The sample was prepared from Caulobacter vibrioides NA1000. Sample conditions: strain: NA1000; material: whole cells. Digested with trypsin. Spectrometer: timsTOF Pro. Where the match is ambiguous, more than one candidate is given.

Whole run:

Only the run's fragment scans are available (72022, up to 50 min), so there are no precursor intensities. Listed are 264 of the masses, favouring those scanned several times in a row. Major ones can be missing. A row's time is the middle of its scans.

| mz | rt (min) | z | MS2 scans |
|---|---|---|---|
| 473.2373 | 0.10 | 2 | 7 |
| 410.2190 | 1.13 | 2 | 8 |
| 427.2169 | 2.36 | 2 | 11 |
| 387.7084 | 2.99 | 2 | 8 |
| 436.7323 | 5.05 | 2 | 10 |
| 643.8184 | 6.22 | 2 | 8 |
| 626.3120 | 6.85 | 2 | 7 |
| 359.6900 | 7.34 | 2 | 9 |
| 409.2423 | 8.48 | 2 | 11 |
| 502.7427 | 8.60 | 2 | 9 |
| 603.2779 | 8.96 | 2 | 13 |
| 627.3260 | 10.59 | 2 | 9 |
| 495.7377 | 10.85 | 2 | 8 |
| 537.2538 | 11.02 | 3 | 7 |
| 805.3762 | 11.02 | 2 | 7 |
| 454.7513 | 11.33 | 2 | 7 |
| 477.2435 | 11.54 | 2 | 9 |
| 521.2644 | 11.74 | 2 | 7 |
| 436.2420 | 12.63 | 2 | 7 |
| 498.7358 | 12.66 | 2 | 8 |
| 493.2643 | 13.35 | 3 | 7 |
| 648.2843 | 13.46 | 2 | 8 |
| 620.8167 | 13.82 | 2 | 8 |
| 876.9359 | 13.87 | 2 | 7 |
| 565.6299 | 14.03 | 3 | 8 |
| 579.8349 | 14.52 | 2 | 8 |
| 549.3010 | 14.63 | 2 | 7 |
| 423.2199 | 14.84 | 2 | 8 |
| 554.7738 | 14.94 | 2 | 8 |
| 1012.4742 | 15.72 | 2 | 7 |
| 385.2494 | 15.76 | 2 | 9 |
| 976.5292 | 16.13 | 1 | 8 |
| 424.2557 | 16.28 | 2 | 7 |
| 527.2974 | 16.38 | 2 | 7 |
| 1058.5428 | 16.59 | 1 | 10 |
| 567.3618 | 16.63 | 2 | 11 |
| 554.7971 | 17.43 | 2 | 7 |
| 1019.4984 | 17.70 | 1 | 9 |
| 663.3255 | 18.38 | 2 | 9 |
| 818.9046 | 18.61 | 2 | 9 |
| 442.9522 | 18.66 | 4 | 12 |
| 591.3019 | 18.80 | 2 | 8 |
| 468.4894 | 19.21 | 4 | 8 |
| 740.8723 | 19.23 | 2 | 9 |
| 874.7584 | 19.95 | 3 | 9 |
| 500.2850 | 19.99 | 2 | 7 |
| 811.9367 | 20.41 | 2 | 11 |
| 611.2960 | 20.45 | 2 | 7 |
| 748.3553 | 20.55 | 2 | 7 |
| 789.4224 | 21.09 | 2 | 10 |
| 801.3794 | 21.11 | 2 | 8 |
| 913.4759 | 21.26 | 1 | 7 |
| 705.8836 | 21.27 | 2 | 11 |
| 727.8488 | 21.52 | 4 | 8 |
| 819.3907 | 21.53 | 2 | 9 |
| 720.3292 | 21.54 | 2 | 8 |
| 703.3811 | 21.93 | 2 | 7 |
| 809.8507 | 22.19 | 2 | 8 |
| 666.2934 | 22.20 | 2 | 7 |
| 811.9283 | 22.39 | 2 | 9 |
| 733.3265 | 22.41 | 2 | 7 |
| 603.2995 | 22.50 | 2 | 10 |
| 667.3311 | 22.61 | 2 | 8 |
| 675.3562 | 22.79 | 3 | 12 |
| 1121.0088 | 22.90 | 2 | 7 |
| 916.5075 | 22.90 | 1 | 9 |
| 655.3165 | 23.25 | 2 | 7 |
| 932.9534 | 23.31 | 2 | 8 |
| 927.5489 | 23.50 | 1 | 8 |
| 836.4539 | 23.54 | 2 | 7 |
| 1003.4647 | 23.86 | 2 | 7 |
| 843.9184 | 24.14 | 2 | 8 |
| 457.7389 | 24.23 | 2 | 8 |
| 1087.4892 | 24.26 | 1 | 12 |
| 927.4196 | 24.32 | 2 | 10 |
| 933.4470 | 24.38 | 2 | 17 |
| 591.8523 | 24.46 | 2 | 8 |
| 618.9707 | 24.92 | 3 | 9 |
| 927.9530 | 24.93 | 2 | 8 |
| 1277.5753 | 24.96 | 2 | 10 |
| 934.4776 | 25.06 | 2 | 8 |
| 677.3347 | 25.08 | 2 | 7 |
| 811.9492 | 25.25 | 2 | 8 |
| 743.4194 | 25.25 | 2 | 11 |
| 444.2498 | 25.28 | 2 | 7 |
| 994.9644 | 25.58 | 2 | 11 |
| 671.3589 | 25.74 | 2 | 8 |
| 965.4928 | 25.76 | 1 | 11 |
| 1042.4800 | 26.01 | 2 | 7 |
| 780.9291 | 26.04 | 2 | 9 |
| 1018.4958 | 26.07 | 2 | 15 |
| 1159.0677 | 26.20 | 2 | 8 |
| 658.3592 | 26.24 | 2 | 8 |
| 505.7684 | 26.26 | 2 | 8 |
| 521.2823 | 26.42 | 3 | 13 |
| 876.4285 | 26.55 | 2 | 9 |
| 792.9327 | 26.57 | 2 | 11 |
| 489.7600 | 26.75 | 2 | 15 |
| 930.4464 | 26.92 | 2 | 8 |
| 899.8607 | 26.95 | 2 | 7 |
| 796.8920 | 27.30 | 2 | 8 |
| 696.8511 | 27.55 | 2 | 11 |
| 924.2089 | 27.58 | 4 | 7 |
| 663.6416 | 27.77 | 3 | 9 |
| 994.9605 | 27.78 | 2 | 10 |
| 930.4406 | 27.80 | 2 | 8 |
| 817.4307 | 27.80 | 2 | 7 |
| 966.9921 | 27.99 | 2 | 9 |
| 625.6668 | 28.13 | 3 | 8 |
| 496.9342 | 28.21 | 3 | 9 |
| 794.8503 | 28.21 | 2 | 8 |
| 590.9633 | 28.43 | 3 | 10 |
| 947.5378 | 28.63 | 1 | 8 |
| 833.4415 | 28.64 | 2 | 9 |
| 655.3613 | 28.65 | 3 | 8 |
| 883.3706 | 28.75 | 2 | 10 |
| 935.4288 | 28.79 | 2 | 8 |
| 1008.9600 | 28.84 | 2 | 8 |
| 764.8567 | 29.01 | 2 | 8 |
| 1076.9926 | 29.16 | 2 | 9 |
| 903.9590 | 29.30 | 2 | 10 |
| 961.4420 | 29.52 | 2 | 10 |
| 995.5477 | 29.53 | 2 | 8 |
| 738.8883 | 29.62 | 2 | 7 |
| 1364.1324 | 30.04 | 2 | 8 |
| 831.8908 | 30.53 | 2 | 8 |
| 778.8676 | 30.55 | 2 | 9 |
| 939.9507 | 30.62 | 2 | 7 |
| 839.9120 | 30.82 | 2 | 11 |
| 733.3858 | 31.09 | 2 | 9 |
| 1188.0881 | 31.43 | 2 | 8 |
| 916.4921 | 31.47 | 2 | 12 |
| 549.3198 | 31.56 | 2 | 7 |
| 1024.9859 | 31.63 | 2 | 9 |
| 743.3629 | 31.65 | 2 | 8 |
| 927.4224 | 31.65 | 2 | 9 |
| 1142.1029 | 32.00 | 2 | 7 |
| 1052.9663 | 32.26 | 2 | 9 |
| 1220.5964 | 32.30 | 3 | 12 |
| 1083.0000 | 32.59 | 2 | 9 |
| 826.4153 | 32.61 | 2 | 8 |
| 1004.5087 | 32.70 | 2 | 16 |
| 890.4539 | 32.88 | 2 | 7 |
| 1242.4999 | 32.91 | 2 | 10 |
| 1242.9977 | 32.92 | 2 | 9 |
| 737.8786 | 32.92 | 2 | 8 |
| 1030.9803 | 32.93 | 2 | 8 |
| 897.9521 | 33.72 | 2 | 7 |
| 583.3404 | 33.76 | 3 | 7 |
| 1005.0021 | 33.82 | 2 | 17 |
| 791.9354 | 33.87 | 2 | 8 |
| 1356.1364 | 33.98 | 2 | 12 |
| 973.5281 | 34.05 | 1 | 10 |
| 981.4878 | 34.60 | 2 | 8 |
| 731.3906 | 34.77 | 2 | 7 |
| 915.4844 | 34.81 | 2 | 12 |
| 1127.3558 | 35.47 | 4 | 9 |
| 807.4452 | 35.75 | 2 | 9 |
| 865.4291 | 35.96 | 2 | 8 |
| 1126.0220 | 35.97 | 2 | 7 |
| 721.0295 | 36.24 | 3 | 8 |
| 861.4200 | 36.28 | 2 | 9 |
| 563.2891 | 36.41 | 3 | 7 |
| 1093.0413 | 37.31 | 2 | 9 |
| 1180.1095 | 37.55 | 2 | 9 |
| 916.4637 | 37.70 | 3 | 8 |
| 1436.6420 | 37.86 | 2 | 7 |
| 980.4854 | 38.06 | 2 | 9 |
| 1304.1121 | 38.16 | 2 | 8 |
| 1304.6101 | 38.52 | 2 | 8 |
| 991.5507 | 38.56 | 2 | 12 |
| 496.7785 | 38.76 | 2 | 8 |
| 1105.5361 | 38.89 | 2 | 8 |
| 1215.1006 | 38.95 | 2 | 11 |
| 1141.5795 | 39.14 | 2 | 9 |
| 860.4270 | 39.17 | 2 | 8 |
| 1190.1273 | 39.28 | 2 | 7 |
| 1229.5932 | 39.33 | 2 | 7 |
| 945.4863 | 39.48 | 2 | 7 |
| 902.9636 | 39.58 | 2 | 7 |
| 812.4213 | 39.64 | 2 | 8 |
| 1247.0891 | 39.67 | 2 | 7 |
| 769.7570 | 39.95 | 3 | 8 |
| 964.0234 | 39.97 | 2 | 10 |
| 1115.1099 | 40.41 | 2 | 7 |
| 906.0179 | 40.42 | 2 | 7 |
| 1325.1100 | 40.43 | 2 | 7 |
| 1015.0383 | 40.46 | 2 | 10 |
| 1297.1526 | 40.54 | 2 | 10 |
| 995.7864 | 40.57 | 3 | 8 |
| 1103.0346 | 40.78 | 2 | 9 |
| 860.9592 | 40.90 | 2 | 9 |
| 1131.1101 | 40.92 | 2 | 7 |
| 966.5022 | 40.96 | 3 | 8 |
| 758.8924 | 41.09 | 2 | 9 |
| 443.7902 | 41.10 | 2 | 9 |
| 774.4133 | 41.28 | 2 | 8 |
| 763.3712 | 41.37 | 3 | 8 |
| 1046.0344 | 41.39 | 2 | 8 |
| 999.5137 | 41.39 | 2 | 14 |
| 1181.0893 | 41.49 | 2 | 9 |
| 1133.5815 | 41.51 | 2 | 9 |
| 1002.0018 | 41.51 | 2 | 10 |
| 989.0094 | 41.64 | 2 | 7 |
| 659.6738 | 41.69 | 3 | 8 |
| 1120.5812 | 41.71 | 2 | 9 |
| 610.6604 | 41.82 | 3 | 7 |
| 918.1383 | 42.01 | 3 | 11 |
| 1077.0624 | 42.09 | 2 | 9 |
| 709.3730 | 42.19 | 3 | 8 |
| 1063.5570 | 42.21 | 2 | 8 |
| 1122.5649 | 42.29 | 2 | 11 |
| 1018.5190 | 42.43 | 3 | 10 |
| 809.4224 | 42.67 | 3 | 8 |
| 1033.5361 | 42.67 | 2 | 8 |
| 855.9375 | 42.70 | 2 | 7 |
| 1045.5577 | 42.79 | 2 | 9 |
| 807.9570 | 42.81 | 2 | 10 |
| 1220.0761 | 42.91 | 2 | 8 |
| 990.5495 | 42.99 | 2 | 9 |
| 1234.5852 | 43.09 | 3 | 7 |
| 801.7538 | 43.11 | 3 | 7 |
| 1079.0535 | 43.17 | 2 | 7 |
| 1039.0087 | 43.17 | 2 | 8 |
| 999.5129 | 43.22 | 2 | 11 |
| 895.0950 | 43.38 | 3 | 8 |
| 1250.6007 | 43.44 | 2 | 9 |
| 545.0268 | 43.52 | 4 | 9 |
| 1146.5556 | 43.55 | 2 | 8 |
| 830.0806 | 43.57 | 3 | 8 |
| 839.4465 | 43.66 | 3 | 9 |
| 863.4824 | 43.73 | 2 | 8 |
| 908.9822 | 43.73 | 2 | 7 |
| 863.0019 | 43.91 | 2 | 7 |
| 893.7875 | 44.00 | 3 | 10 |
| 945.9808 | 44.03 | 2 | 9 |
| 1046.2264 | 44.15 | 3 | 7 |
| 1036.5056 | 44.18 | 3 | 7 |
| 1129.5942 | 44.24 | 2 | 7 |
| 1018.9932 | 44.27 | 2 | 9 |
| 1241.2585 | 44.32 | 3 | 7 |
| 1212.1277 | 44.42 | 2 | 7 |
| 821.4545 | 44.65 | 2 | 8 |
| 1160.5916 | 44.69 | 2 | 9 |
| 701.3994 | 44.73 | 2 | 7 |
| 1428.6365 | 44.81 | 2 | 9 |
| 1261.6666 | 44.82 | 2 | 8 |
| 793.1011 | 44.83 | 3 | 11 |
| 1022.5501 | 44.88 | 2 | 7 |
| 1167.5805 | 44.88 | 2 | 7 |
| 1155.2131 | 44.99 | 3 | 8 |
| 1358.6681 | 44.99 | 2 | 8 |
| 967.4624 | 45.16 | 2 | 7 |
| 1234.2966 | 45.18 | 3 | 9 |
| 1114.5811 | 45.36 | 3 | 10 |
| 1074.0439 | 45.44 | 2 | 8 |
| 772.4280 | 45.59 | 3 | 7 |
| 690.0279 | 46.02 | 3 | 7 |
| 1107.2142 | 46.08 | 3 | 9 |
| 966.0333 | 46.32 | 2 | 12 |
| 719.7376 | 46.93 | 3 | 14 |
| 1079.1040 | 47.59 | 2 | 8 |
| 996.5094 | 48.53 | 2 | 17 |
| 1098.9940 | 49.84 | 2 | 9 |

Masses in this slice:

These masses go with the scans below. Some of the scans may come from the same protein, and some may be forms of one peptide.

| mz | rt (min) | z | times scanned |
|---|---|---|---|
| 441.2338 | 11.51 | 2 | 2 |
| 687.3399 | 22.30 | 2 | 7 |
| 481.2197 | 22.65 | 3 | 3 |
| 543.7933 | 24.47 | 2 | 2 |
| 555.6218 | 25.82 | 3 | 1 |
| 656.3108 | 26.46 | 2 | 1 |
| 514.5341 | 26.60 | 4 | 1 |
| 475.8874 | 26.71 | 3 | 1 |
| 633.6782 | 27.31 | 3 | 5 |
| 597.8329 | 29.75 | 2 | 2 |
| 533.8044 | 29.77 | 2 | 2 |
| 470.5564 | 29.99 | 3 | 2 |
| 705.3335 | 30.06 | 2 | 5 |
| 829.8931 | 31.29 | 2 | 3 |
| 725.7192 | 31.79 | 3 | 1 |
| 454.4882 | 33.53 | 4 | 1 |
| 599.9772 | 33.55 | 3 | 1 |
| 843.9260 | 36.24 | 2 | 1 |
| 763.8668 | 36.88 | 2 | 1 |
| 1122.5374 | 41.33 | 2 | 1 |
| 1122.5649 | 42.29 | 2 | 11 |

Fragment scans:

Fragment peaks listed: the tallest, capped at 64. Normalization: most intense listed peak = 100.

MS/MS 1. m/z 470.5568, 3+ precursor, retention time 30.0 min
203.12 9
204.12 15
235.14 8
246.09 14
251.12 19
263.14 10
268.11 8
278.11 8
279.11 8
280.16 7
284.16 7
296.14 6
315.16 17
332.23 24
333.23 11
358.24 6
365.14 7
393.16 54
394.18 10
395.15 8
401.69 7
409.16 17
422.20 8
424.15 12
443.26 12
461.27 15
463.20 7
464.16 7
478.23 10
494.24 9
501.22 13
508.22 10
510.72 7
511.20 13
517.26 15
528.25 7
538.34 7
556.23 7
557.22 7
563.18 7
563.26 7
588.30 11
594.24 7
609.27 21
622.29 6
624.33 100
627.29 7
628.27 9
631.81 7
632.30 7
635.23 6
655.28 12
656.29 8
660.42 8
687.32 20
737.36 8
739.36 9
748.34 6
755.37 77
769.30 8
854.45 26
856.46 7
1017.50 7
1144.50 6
Possible sequences:
1) FMNYVMYEGKK (prob. 99%)
Peak annotations: 235.14 [int(YV-CO)], 251.12 [a2], 263.14 [int(YV)], 278.11 [int(NY)], 279.11 [b2], 315.16 [int(EGK)], 332.23 [y3], 393.16 [b3], 394.18 [int(YVM)], 409.16 [int(MNY)], 424.15 [int(MYE)], 443.26 [y4-H2O], 461.27 [y4], 478.23 [int(YEGK)], 508.22 [int(MNYV)], 556.23 [b4], 624.33 [y5], 627.29 [a5], 631.81 [y10 2+], 655.28 [b5], 737.36 [y6-H2O], 755.37 [y6], 769.30 [b6-NH3], 854.45 [y7], 1017.50 [y8]

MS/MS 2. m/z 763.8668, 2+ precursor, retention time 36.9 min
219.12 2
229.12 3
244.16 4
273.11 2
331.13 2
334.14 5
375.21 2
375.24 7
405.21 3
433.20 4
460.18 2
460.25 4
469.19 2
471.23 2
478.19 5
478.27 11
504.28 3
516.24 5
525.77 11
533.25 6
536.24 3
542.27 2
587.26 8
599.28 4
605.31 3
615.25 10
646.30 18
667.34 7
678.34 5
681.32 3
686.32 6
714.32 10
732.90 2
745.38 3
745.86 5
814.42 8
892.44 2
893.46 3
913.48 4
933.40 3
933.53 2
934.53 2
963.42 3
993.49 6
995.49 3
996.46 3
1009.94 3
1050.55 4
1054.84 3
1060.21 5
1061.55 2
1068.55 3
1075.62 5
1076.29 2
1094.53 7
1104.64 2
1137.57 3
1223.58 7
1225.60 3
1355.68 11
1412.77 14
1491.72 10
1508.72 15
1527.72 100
Possible sequences:
1) FGVETTFVDATDPK (prob. 90%)
Peak annotations: 244.16 [y2], 460.25 [y4], 516.24 [b5-H2O], 646.30 [y6], 681.32 [y13-H2O 2+], 745.38 [y7], 892.44 [y8], 993.49 [y9], 996.46 [b9], 1094.53 [y10], 1223.58 [y11]
Probable second peptide in the scan: GDFASHVFYEVTR [z=2] - 375.24 [y3], 615.25 [b6], 667.34 [y5], 714.32 [b7], 913.48 [y7], 1137.57 [y9], 1355.68 [y11]

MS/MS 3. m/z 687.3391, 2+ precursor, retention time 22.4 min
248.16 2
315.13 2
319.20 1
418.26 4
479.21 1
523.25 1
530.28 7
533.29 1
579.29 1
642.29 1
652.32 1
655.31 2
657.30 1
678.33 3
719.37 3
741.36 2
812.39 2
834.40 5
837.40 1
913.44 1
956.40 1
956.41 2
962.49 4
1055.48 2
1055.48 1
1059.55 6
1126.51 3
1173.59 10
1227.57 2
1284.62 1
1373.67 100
Possible sequences:
1) AENPKDWDVATK (prob. 99%)
Peak annotations: 248.16 [y2], 315.13 [b3], 319.20 [y3], 418.26 [y4], 523.25 [b5-NH3], 530.28 [y9 2+], 533.29 [y5], 642.29 [int(PKDWD)], 655.31 [b6], 678.33 [p-H2O 2+], 719.37 [y6], 741.36 [int(PKDWDV)], 834.40 [y7], 956.41 [b8], 962.49 [y8], 1055.48 [b9], 1059.55 [y9], 1126.51 [b10], 1173.59 [y10], 1227.57 [b11], 1284.62 [y11-H2O], 1373.67 [p]

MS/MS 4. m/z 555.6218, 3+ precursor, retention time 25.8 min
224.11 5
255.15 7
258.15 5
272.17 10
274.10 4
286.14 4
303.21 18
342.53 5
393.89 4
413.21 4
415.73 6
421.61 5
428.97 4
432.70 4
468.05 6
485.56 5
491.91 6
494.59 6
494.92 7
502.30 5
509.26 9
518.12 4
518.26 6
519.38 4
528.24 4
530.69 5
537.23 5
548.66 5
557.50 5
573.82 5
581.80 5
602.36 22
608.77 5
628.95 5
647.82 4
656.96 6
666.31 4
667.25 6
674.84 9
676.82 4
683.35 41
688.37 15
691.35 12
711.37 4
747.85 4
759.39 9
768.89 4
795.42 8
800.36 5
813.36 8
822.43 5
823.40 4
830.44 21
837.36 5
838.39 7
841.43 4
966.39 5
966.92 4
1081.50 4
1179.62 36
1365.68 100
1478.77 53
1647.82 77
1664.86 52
Possible sequences:
1) WLADRPTHGEVLDR (prob. 99%)
Peak annotations: 272.17 [a2], 286.14 [int(GEV)], 502.30 [y4], 581.80 [y10-NH3 2+], 647.82 [y11 2+], 683.35 [y12 2+], 688.37 [y6], 822.43 [b7-H2O], 823.40 [b7-NH3], 1179.62 [y10], 1365.68 [y12], 1478.77 [y13], 1664.86 [p]

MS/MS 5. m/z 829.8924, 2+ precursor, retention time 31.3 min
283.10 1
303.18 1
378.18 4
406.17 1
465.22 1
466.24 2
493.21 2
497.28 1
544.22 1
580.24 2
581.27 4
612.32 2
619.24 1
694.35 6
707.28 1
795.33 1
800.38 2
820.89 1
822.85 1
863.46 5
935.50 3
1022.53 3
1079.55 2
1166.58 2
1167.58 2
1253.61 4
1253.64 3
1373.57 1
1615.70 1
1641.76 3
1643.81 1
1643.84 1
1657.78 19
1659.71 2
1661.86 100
Possible sequences: unknown

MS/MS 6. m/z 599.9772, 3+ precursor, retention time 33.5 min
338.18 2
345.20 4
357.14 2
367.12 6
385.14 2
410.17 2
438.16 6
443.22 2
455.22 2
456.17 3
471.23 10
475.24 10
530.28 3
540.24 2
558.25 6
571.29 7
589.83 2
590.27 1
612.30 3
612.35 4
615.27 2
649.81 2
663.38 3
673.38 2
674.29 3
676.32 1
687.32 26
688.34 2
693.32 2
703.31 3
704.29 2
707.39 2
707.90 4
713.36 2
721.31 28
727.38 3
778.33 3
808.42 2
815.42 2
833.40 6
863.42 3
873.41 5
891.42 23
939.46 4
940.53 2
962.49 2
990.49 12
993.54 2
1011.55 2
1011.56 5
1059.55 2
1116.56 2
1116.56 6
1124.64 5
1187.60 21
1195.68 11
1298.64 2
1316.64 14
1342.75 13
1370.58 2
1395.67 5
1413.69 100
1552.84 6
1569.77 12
Possible sequences:
1) (-17.03)-QADSAFALANTIAEHKK (prob. 99%)
Peak annotations: 357.14 [a4], 367.12 [b4-H2O], 385.14 [b4], 438.16 [b5-H2O], 456.17 [b5], 589.83 [y11-NH3 2+], 612.35 [y5], 808.42 [y15 2+], 993.54 [y9-H2O], 1011.56 [y9], 1124.64 [y10], 1195.68 [y11], 1342.75 [y12]

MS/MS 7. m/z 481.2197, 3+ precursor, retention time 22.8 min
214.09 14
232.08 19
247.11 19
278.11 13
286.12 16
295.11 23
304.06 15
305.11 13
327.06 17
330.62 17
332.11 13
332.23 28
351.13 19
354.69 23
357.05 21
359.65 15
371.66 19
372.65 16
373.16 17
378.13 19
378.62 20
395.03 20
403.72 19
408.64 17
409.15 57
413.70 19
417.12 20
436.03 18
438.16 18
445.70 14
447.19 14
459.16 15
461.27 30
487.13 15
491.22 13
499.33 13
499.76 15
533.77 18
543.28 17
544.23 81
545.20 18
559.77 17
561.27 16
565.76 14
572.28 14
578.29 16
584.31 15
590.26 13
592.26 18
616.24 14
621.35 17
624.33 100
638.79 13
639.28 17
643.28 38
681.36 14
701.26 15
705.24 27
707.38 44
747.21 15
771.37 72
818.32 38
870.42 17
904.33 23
Against scan 1, this peptide measures about 31.99 Da heavier. Recurring here: scan 1's y3, y4 and y5.
Possible sequences:
1) FM(+15.99)NYVM(+15.99)YEGKK (prob. 99%)
Peak annotations: 295.11 [b2], 332.23 [y3], 409.15 [b3], 461.27 [y4], 565.76 [y9-NH3 2+], 624.33 [y5], 638.79 [y10-H2O 2+], 639.28 [y10-NH3 2+], 771.37 [y6], 818.32 [b6]

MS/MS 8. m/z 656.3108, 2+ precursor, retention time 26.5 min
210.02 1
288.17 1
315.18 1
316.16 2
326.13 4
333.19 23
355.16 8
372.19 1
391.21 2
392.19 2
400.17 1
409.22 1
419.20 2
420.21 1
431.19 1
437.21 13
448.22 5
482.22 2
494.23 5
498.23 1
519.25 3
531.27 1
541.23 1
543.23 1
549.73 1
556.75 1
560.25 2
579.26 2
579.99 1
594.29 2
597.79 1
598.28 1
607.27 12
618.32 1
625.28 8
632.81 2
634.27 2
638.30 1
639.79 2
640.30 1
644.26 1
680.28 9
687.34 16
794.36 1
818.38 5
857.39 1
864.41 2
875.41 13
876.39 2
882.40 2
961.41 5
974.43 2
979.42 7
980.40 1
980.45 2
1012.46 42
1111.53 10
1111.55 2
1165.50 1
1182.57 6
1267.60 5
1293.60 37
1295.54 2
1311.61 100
Possible sequences:
1) EAVHGMPAADWK (prob. 99%)
Peak annotations: 315.18 [y2-H2O], 316.16 [y2-NH3], 326.13 [int(HGM)], 333.19 [y2], 355.16 [int(PAAD)], 409.22 [a4], 419.20 [b4-H2O], 431.19 [y3-NH3], 437.21 [b4], 448.22 [y3], 494.23 [b5], 519.25 [y4], 607.27 [b6-H2O], 625.28 [b6], 687.34 [y6], 818.38 [y7], 857.39 [y8-H2O], 864.41 [b9], 875.41 [y8], 961.41 [b10-H2O], 979.42 [b10], 1012.46 [y9], 1111.53 [y10], 1165.50 [b11], 1182.57 [y11], 1311.61 [p]

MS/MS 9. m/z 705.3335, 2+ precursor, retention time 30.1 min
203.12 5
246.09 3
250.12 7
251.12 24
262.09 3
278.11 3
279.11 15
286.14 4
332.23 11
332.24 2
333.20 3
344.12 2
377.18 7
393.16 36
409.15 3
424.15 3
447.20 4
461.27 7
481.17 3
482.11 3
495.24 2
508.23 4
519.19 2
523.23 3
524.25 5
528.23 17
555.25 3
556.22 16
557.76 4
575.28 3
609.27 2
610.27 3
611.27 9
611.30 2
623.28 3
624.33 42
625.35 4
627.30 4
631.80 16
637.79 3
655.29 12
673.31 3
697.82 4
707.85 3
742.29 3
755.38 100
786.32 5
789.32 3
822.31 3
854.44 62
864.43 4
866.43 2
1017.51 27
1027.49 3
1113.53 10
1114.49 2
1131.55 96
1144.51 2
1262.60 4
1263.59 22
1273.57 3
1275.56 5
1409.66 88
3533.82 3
The same neutral mass as scan 1, at another charge and at about the same time. Recurring here: that scan's b5, y3, y4, y5, y6, y7, y8 and y10 2+.
Possible sequences:
1) FMNYVMYEGKK (prob. 99%)
Peak annotations: 246.09 [int(MN)], 250.12 [int(NY-CO)], 251.12 [a2], 278.11 [int(NY)], 279.11 [b2], 332.23 [y3], 377.18 [int(NYV)], 393.16 [b3], 409.15 [int(MNY)], 424.15 [int(MYE)], 461.27 [y4], 508.23 [int(MNYV)], 528.23 [a4], 556.22 [b4], 557.76 [y9-NH3 2+], 624.33 [y5], 627.30 [a5], 631.80 [y10 2+], 655.29 [b5], 755.38 [y6], 786.32 [b6], 854.44 [y7], 1017.51 [y8], 1113.53 [y9-H2O], 1131.55 [y9], 1262.60 [y10], 1409.66 [p]

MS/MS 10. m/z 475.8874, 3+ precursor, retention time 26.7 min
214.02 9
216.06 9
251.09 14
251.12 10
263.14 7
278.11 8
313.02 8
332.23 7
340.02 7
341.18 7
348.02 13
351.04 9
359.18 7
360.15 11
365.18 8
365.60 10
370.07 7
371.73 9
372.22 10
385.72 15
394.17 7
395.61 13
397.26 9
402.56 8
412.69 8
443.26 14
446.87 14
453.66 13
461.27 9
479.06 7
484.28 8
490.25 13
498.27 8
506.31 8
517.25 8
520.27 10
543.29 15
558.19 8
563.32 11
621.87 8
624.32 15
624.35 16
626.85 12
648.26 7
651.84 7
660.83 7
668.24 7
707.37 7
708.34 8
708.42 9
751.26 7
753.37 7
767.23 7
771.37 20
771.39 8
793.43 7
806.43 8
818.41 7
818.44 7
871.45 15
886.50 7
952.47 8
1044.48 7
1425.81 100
Against scan 7, this peptide measures about 16.00 Da lighter. Recurring here: that scan's y3, y4 and y6.
Possible sequences:
1) FMNYVM(+15.99)YEGKK (prob. 90%)
Peak annotations: 251.12 [a2], 332.23 [y3], 443.26 [y4-H2O], 461.27 [y4], 517.25 [y8 2+], 707.37 [y6-CH4SO], 753.37 [y6-H2O], 771.37 [y6]

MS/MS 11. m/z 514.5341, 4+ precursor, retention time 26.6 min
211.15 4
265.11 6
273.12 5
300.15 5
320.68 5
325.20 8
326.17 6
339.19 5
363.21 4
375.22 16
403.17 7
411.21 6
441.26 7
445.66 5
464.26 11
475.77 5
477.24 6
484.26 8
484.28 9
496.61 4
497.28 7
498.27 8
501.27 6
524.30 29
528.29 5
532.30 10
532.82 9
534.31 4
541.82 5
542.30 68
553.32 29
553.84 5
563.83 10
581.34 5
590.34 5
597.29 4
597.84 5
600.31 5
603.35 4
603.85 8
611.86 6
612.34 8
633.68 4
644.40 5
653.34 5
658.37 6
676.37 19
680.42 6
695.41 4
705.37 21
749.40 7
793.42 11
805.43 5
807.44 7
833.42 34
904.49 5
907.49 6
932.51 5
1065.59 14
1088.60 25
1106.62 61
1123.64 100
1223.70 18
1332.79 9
Possible sequences:
1) RVGGATYQVPVEVRPDRR (prob. 90%)
Peak annotations: 326.17 [int(PVE)], 375.22 [y9 3+], 441.26 [b5], 464.26 [y7 2+], 524.30 [b6-H2O], 542.30 [b6], 553.32 [y9-H2O 2+], 603.35 [y10-NH3 2+], 611.86 [y10 2+], 633.68 [y17 3+], 705.37 [b7], 833.42 [b8], 932.51 [b9], 1106.62 [y9-NH3], 1123.64 [y9]

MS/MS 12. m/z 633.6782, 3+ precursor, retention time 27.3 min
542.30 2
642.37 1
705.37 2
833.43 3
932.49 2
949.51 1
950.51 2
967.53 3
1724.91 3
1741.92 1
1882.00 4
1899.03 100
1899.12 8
Relative to scan 11, the neutral mass is about 156.09 Da lighter. The peaks in common include scan 11's b6, b7, b8 and b9. Shifted by that mass: scan 11's y9 to 967.53 (y8 here).
Possible sequences:
1) RVGGATYQVPVEVRPDR (prob. 90%)
Peak annotations: 542.30 [b6], 642.37 [y5], 705.37 [b7], 833.43 [b8], 932.49 [b9], 950.51 [y8-NH3], 967.53 [y8], 1724.91 [b16], 1899.03 [p]

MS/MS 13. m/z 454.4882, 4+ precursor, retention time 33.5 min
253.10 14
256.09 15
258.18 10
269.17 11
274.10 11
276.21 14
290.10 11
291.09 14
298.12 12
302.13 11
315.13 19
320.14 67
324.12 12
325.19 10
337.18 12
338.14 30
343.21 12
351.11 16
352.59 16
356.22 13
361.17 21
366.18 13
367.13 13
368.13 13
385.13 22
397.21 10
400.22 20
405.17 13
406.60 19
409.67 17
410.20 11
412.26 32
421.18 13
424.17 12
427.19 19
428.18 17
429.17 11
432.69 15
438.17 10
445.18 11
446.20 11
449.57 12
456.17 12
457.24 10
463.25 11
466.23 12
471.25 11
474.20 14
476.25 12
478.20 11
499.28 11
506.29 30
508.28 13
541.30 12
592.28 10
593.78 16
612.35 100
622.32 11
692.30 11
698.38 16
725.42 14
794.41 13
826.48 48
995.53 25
Possible sequences:
1) QADSAFALANTIAEHKK (prob. 90%)
Peak annotations: 258.18 [y2-NH3], 315.13 [b3], 320.14 [int(AEH-H2O)], 338.14 [int(AEH)], 385.13 [b4-NH3], 412.26 [y3], 456.17 [b5-NH3], 506.29 [y9 2+], 612.35 [y5], 698.38 [y13-H2O 2+], 826.48 [y7]

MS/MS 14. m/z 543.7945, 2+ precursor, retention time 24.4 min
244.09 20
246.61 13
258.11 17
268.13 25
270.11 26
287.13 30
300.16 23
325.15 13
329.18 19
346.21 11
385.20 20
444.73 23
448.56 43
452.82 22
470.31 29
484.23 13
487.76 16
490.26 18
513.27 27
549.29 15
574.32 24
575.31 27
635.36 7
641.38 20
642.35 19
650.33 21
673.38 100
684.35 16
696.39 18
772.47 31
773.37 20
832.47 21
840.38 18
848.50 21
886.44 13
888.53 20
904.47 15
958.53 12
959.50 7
Possible sequences:
1) GADAVVVEAAGK (prob. 99%)
Peak annotations: 244.09 [b3], 258.11 [int(ADA)], 300.16 [int(VEA)], 329.18 [y4-NH3], 346.21 [y4], 513.27 [b6], 574.32 [y6], 673.38 [y7], 772.47 [y8], 958.53 [y10]

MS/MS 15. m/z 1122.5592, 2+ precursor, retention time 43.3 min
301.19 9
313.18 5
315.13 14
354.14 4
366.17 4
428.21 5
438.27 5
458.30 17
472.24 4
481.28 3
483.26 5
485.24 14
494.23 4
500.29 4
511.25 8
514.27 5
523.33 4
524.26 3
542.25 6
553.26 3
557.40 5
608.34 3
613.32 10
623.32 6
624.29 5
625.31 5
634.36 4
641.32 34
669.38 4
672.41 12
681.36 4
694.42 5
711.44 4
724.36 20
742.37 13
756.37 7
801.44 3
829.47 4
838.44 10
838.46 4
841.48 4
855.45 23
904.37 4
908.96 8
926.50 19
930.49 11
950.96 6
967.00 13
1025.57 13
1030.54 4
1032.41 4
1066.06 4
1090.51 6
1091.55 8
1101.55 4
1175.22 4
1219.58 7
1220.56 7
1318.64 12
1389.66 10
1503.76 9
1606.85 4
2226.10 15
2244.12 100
Possible sequences:
1) DAQLGGVTLAVEC(+57.02)EEDVGLIR (prob. 99%)
Peak annotations: 315.13 [b3], 428.21 [b4], 458.30 [y4], 485.24 [b5], 524.26 [b6-H2O], 542.25 [b6], 623.32 [b7-H2O], 624.29 [b7-NH3], 641.32 [b7], 672.41 [y6], 724.36 [b8-H2O], 742.37 [b8], 801.44 [y7], 838.44 [b9-NH3], 855.45 [b9], 908.96 [y17 2+], 926.50 [b10], 930.49 [y8], 1025.57 [b11], 1090.51 [y9], 1219.58 [y10], 1318.64 [y11], 1389.66 [y12], 2244.12 [p]

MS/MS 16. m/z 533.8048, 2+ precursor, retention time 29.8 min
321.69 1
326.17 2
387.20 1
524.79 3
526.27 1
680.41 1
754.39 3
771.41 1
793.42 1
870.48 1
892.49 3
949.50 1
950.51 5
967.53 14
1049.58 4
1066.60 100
Possible sequences:
1) VPVEVRPDR (prob. 99%)
Peak annotations: 321.69 [y5 2+], 326.17 [int(PVE)], 387.20 [y3], 524.79 [p-H2O 2+], 526.27 [y4-NH3], 680.41 [b6], 754.39 [y6-NH3], 771.41 [y6], 870.48 [y7], 892.49 [b8], 950.51 [y8-NH3], 967.53 [y8], 1066.60 [p]

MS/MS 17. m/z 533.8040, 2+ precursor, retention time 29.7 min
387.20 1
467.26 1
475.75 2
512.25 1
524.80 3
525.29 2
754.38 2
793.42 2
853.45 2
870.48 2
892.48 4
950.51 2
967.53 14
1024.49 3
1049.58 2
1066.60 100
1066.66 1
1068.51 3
Same precursor as scan 16 and at about the same time. The peaks in common include scan 16's b8, y3, y7 and y8.
Possible sequences:
1) VPVEVRPDR (prob. 99%)
Peak annotations: 387.20 [y3], 475.75 [y8-NH3 2+], 524.80 [p-H2O 2+], 525.29 [p-NH3 2+], 754.38 [y6-NH3], 853.45 [y7-NH3], 870.48 [y7], 892.48 [b8], 950.51 [y8-NH3], 967.53 [y8], 1066.60 [p]

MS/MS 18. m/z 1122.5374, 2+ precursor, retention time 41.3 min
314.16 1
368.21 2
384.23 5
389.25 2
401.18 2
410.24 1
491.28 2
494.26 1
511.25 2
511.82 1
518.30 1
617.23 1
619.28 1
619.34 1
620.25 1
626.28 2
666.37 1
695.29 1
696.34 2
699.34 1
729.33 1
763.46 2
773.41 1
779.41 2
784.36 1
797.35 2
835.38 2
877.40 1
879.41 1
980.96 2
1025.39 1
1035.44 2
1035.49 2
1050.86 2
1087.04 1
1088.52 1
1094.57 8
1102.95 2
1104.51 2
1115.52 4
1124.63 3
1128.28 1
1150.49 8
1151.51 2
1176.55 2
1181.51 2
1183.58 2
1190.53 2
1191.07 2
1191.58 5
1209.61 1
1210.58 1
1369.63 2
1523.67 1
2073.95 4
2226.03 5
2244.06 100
Possible sequences: not identified

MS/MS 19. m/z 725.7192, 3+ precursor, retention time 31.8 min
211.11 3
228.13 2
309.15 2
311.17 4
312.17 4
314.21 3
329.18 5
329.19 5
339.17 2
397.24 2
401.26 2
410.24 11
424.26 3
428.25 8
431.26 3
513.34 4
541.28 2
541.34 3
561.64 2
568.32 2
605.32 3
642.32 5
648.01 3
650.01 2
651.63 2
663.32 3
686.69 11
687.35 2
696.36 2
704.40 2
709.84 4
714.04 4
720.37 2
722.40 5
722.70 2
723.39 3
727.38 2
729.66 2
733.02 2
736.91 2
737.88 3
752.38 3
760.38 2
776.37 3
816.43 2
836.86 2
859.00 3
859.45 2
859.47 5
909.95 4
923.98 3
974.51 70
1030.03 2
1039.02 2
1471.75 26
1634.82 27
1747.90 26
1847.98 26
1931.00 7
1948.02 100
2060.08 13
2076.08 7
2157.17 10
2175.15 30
Possible sequences:
1) VQTVLYPFRPDHPGHNVAK (prob. 99%)
Peak annotations: 211.11 [b2-NH3], 228.13 [b2], 311.17 [b3-H2O], 314.21 [int(TVL)], 329.19 [b3], 410.24 [b4-H2O], 428.25 [b4], 431.26 [y4], 513.34 [a5], 541.34 [b5], 568.32 [y5], 605.32 [y11-H2O 2+], 650.01 [y17 3+], 704.40 [b6], 722.40 [y7], 727.38 [b12 2+], 859.45 [y8], 923.98 [y16 2+], 974.51 [y17 2+], 1030.03 [y18-NH3 2+], 1471.75 [y13], 1634.82 [y14], 1747.90 [y15], 1931.00 [y17-NH3], 1948.02 [y17], 2076.08 [y18], 2175.15 [p]

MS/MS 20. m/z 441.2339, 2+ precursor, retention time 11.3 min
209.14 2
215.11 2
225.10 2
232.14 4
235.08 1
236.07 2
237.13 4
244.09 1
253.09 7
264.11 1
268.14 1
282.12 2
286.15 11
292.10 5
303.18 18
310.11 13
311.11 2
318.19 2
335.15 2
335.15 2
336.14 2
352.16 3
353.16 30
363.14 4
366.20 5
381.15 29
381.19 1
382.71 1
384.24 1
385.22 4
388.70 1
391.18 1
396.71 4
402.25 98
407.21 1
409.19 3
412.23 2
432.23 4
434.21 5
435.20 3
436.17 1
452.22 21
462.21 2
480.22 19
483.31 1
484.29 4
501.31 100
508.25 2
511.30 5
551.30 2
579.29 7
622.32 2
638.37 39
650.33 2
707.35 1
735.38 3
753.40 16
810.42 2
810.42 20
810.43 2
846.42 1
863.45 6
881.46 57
Possible sequences:
1) AGDHVVAGR (prob. 99%)
Peak annotations: 209.14 [int(HV-CO)], 215.11 [y2-NH3], 225.10 [int(DH-CO)], 232.14 [y2], 237.13 [int(HV)], 244.09 [b3], 253.09 [int(DH)], 286.15 [y3-NH3], 303.18 [y3], 310.11 [int(GDH)], 352.16 [int(DHV)], 353.16 [a4], 363.14 [b4-H2O], 381.15 [b4], 385.22 [y4-NH3], 396.71 [y8-H2O 2+], 402.25 [y4], 409.19 [int(GDHV)], 432.23 [p-H2O 2+], 452.22 [a5], 462.21 [b5-H2O], 480.22 [b5], 484.29 [y5-NH3], 501.31 [y5], 579.29 [b6], 638.37 [y6], 650.33 [b7], 707.35 [b8], 735.38 [y7-H2O], 753.40 [y7], 810.42 [y8], 881.46 [p]

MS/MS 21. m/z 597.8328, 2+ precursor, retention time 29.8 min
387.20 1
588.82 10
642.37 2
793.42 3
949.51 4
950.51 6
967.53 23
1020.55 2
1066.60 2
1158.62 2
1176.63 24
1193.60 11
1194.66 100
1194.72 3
Relative to scan 16, this peptide measures about 128.06 Da heavier. Shared peaks include scan 16's y3 and y8. Moved by the same mass: scan 16's b8 to 1020.55 (b9 here).
Possible sequences:
1) QVPVEVRPDR (prob. 99%)
Peak annotations: 387.20 [y3], 588.82 [p-H2O 2+], 642.37 [y5], 950.51 [y8-NH3], 967.53 [y8], 1020.55 [b9], 1066.60 [y9], 1194.66 [p]

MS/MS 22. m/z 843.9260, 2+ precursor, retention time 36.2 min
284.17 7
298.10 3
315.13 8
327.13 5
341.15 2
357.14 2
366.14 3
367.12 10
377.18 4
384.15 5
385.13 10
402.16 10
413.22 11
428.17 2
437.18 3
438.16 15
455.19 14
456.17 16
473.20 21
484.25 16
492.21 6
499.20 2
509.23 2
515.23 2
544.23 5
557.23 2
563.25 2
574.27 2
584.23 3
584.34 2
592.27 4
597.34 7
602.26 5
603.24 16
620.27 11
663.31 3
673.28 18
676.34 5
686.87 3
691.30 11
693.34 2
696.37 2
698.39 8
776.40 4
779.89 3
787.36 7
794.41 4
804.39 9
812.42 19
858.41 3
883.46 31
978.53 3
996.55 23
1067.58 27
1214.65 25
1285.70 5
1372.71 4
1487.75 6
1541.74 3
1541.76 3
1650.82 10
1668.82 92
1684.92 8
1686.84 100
Relative to scan 13, the neutral mass is about 128.09 Da lighter. Shared peaks include scan 13's b3. Shifted by that mass: that scan's y5 to 484.25 (y4 here), y7 to 698.39 (y6 here).
Possible sequences:
1) QADSAFALANTIAEHK (prob. 99%)
Peak annotations: 284.17 [y2], 298.10 [b3-NH3], 315.13 [b3], 377.18 [int(SAFA)], 384.15 [b4-H2O], 385.13 [b4-NH3], 402.16 [b4], 413.22 [y3], 455.19 [b5-H2O], 456.17 [b5-NH3], 473.20 [b5], 484.25 [y4], 592.27 [a6], 597.34 [y5], 602.26 [b6-H2O], 603.24 [b6-NH3], 620.27 [b6], 663.31 [a7], 686.87 [y13 2+], 691.30 [b7], 698.39 [y6], 776.40 [a8], 779.89 [y15 2+], 787.36 [b8-NH3], 794.41 [y7-H2O], 804.39 [b8], 812.42 [y7], 858.41 [b9-NH3], 883.46 [y8], 978.53 [y9-H2O], 996.55 [y9], 1067.58 [y10], 1214.65 [y11], 1285.70 [y12], 1372.71 [y13], 1487.75 [y14], 1541.76 [y15-NH3], 1686.84 [p]

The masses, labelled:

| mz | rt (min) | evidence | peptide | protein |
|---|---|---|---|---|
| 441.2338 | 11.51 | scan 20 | AGDHVVAGR | metZ |
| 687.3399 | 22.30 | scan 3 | AENPKDWDVATK | metZ |
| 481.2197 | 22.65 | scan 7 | FM(+15.99)NYVM(+15.99)YEGKK | rpsG |
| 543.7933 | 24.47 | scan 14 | GADAVVVEAAGK | divL |
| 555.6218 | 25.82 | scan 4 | WLADRPTHGEVLDR | divL |
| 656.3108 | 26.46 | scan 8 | EAVHGMPAADWK | SMc04008-like domain-containing protein (A0A0H3C8A5) |
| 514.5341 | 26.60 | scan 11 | RVGGATYQVPVEVRPDRR | rpsG |
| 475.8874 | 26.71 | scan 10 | FMNYVM(+15.99)YEGKK | rpsG |
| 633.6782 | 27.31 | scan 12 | RVGGATYQVPVEVRPDR | rpsG |
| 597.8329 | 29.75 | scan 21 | QVPVEVRPDR | rpsG |
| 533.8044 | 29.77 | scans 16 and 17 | VPVEVRPDR | rpsG |
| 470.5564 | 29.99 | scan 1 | FMNYVMYEGKK | rpsG |
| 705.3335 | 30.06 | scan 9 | FMNYVMYEGKK | rpsG |
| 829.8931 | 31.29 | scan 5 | not assigned | - |
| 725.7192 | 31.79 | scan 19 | VQTVLYPFRPDHPGHNVAK | metZ |
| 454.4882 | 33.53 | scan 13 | QADSAFALANTIAEHKK | metZ |
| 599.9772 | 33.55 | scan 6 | (-17.03)-QADSAFALANTIAEHKK | metZ |
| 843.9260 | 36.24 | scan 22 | QADSAFALANTIAEHK | metZ |
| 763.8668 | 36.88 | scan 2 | FGVETTFVDATDPK | metZ |
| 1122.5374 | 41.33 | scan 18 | not assigned | - |
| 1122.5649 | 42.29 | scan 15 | DAQLGGVTLAVEC(+57.02)EEDVGLIR | divL |

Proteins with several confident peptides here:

- Scans 1, 7, 9, 10, 11, 12, 16, 17 and 21: 5 peptides of Small ribosomal subunit protein uS7 (rpsG, B8H415). These scans cover residues 26-36 and 80-97 of its 157 residues.
- Scans 2, 3, 6, 13, 19, 20 and 22: 6 peptides of O-succinylhomoserine sulfhydrylase (metZ, A0A0H3C9I9). These scans cover residues 2-13, 102-110, 127-140 and 267-302 of its 394 residues.
- Scans 4, 14 and 15: 3 peptides of Sensor protein DivL (divL, Q9RQQ9). These scans cover residues 212-223, 315-328 and 631-651 of its 769 residues.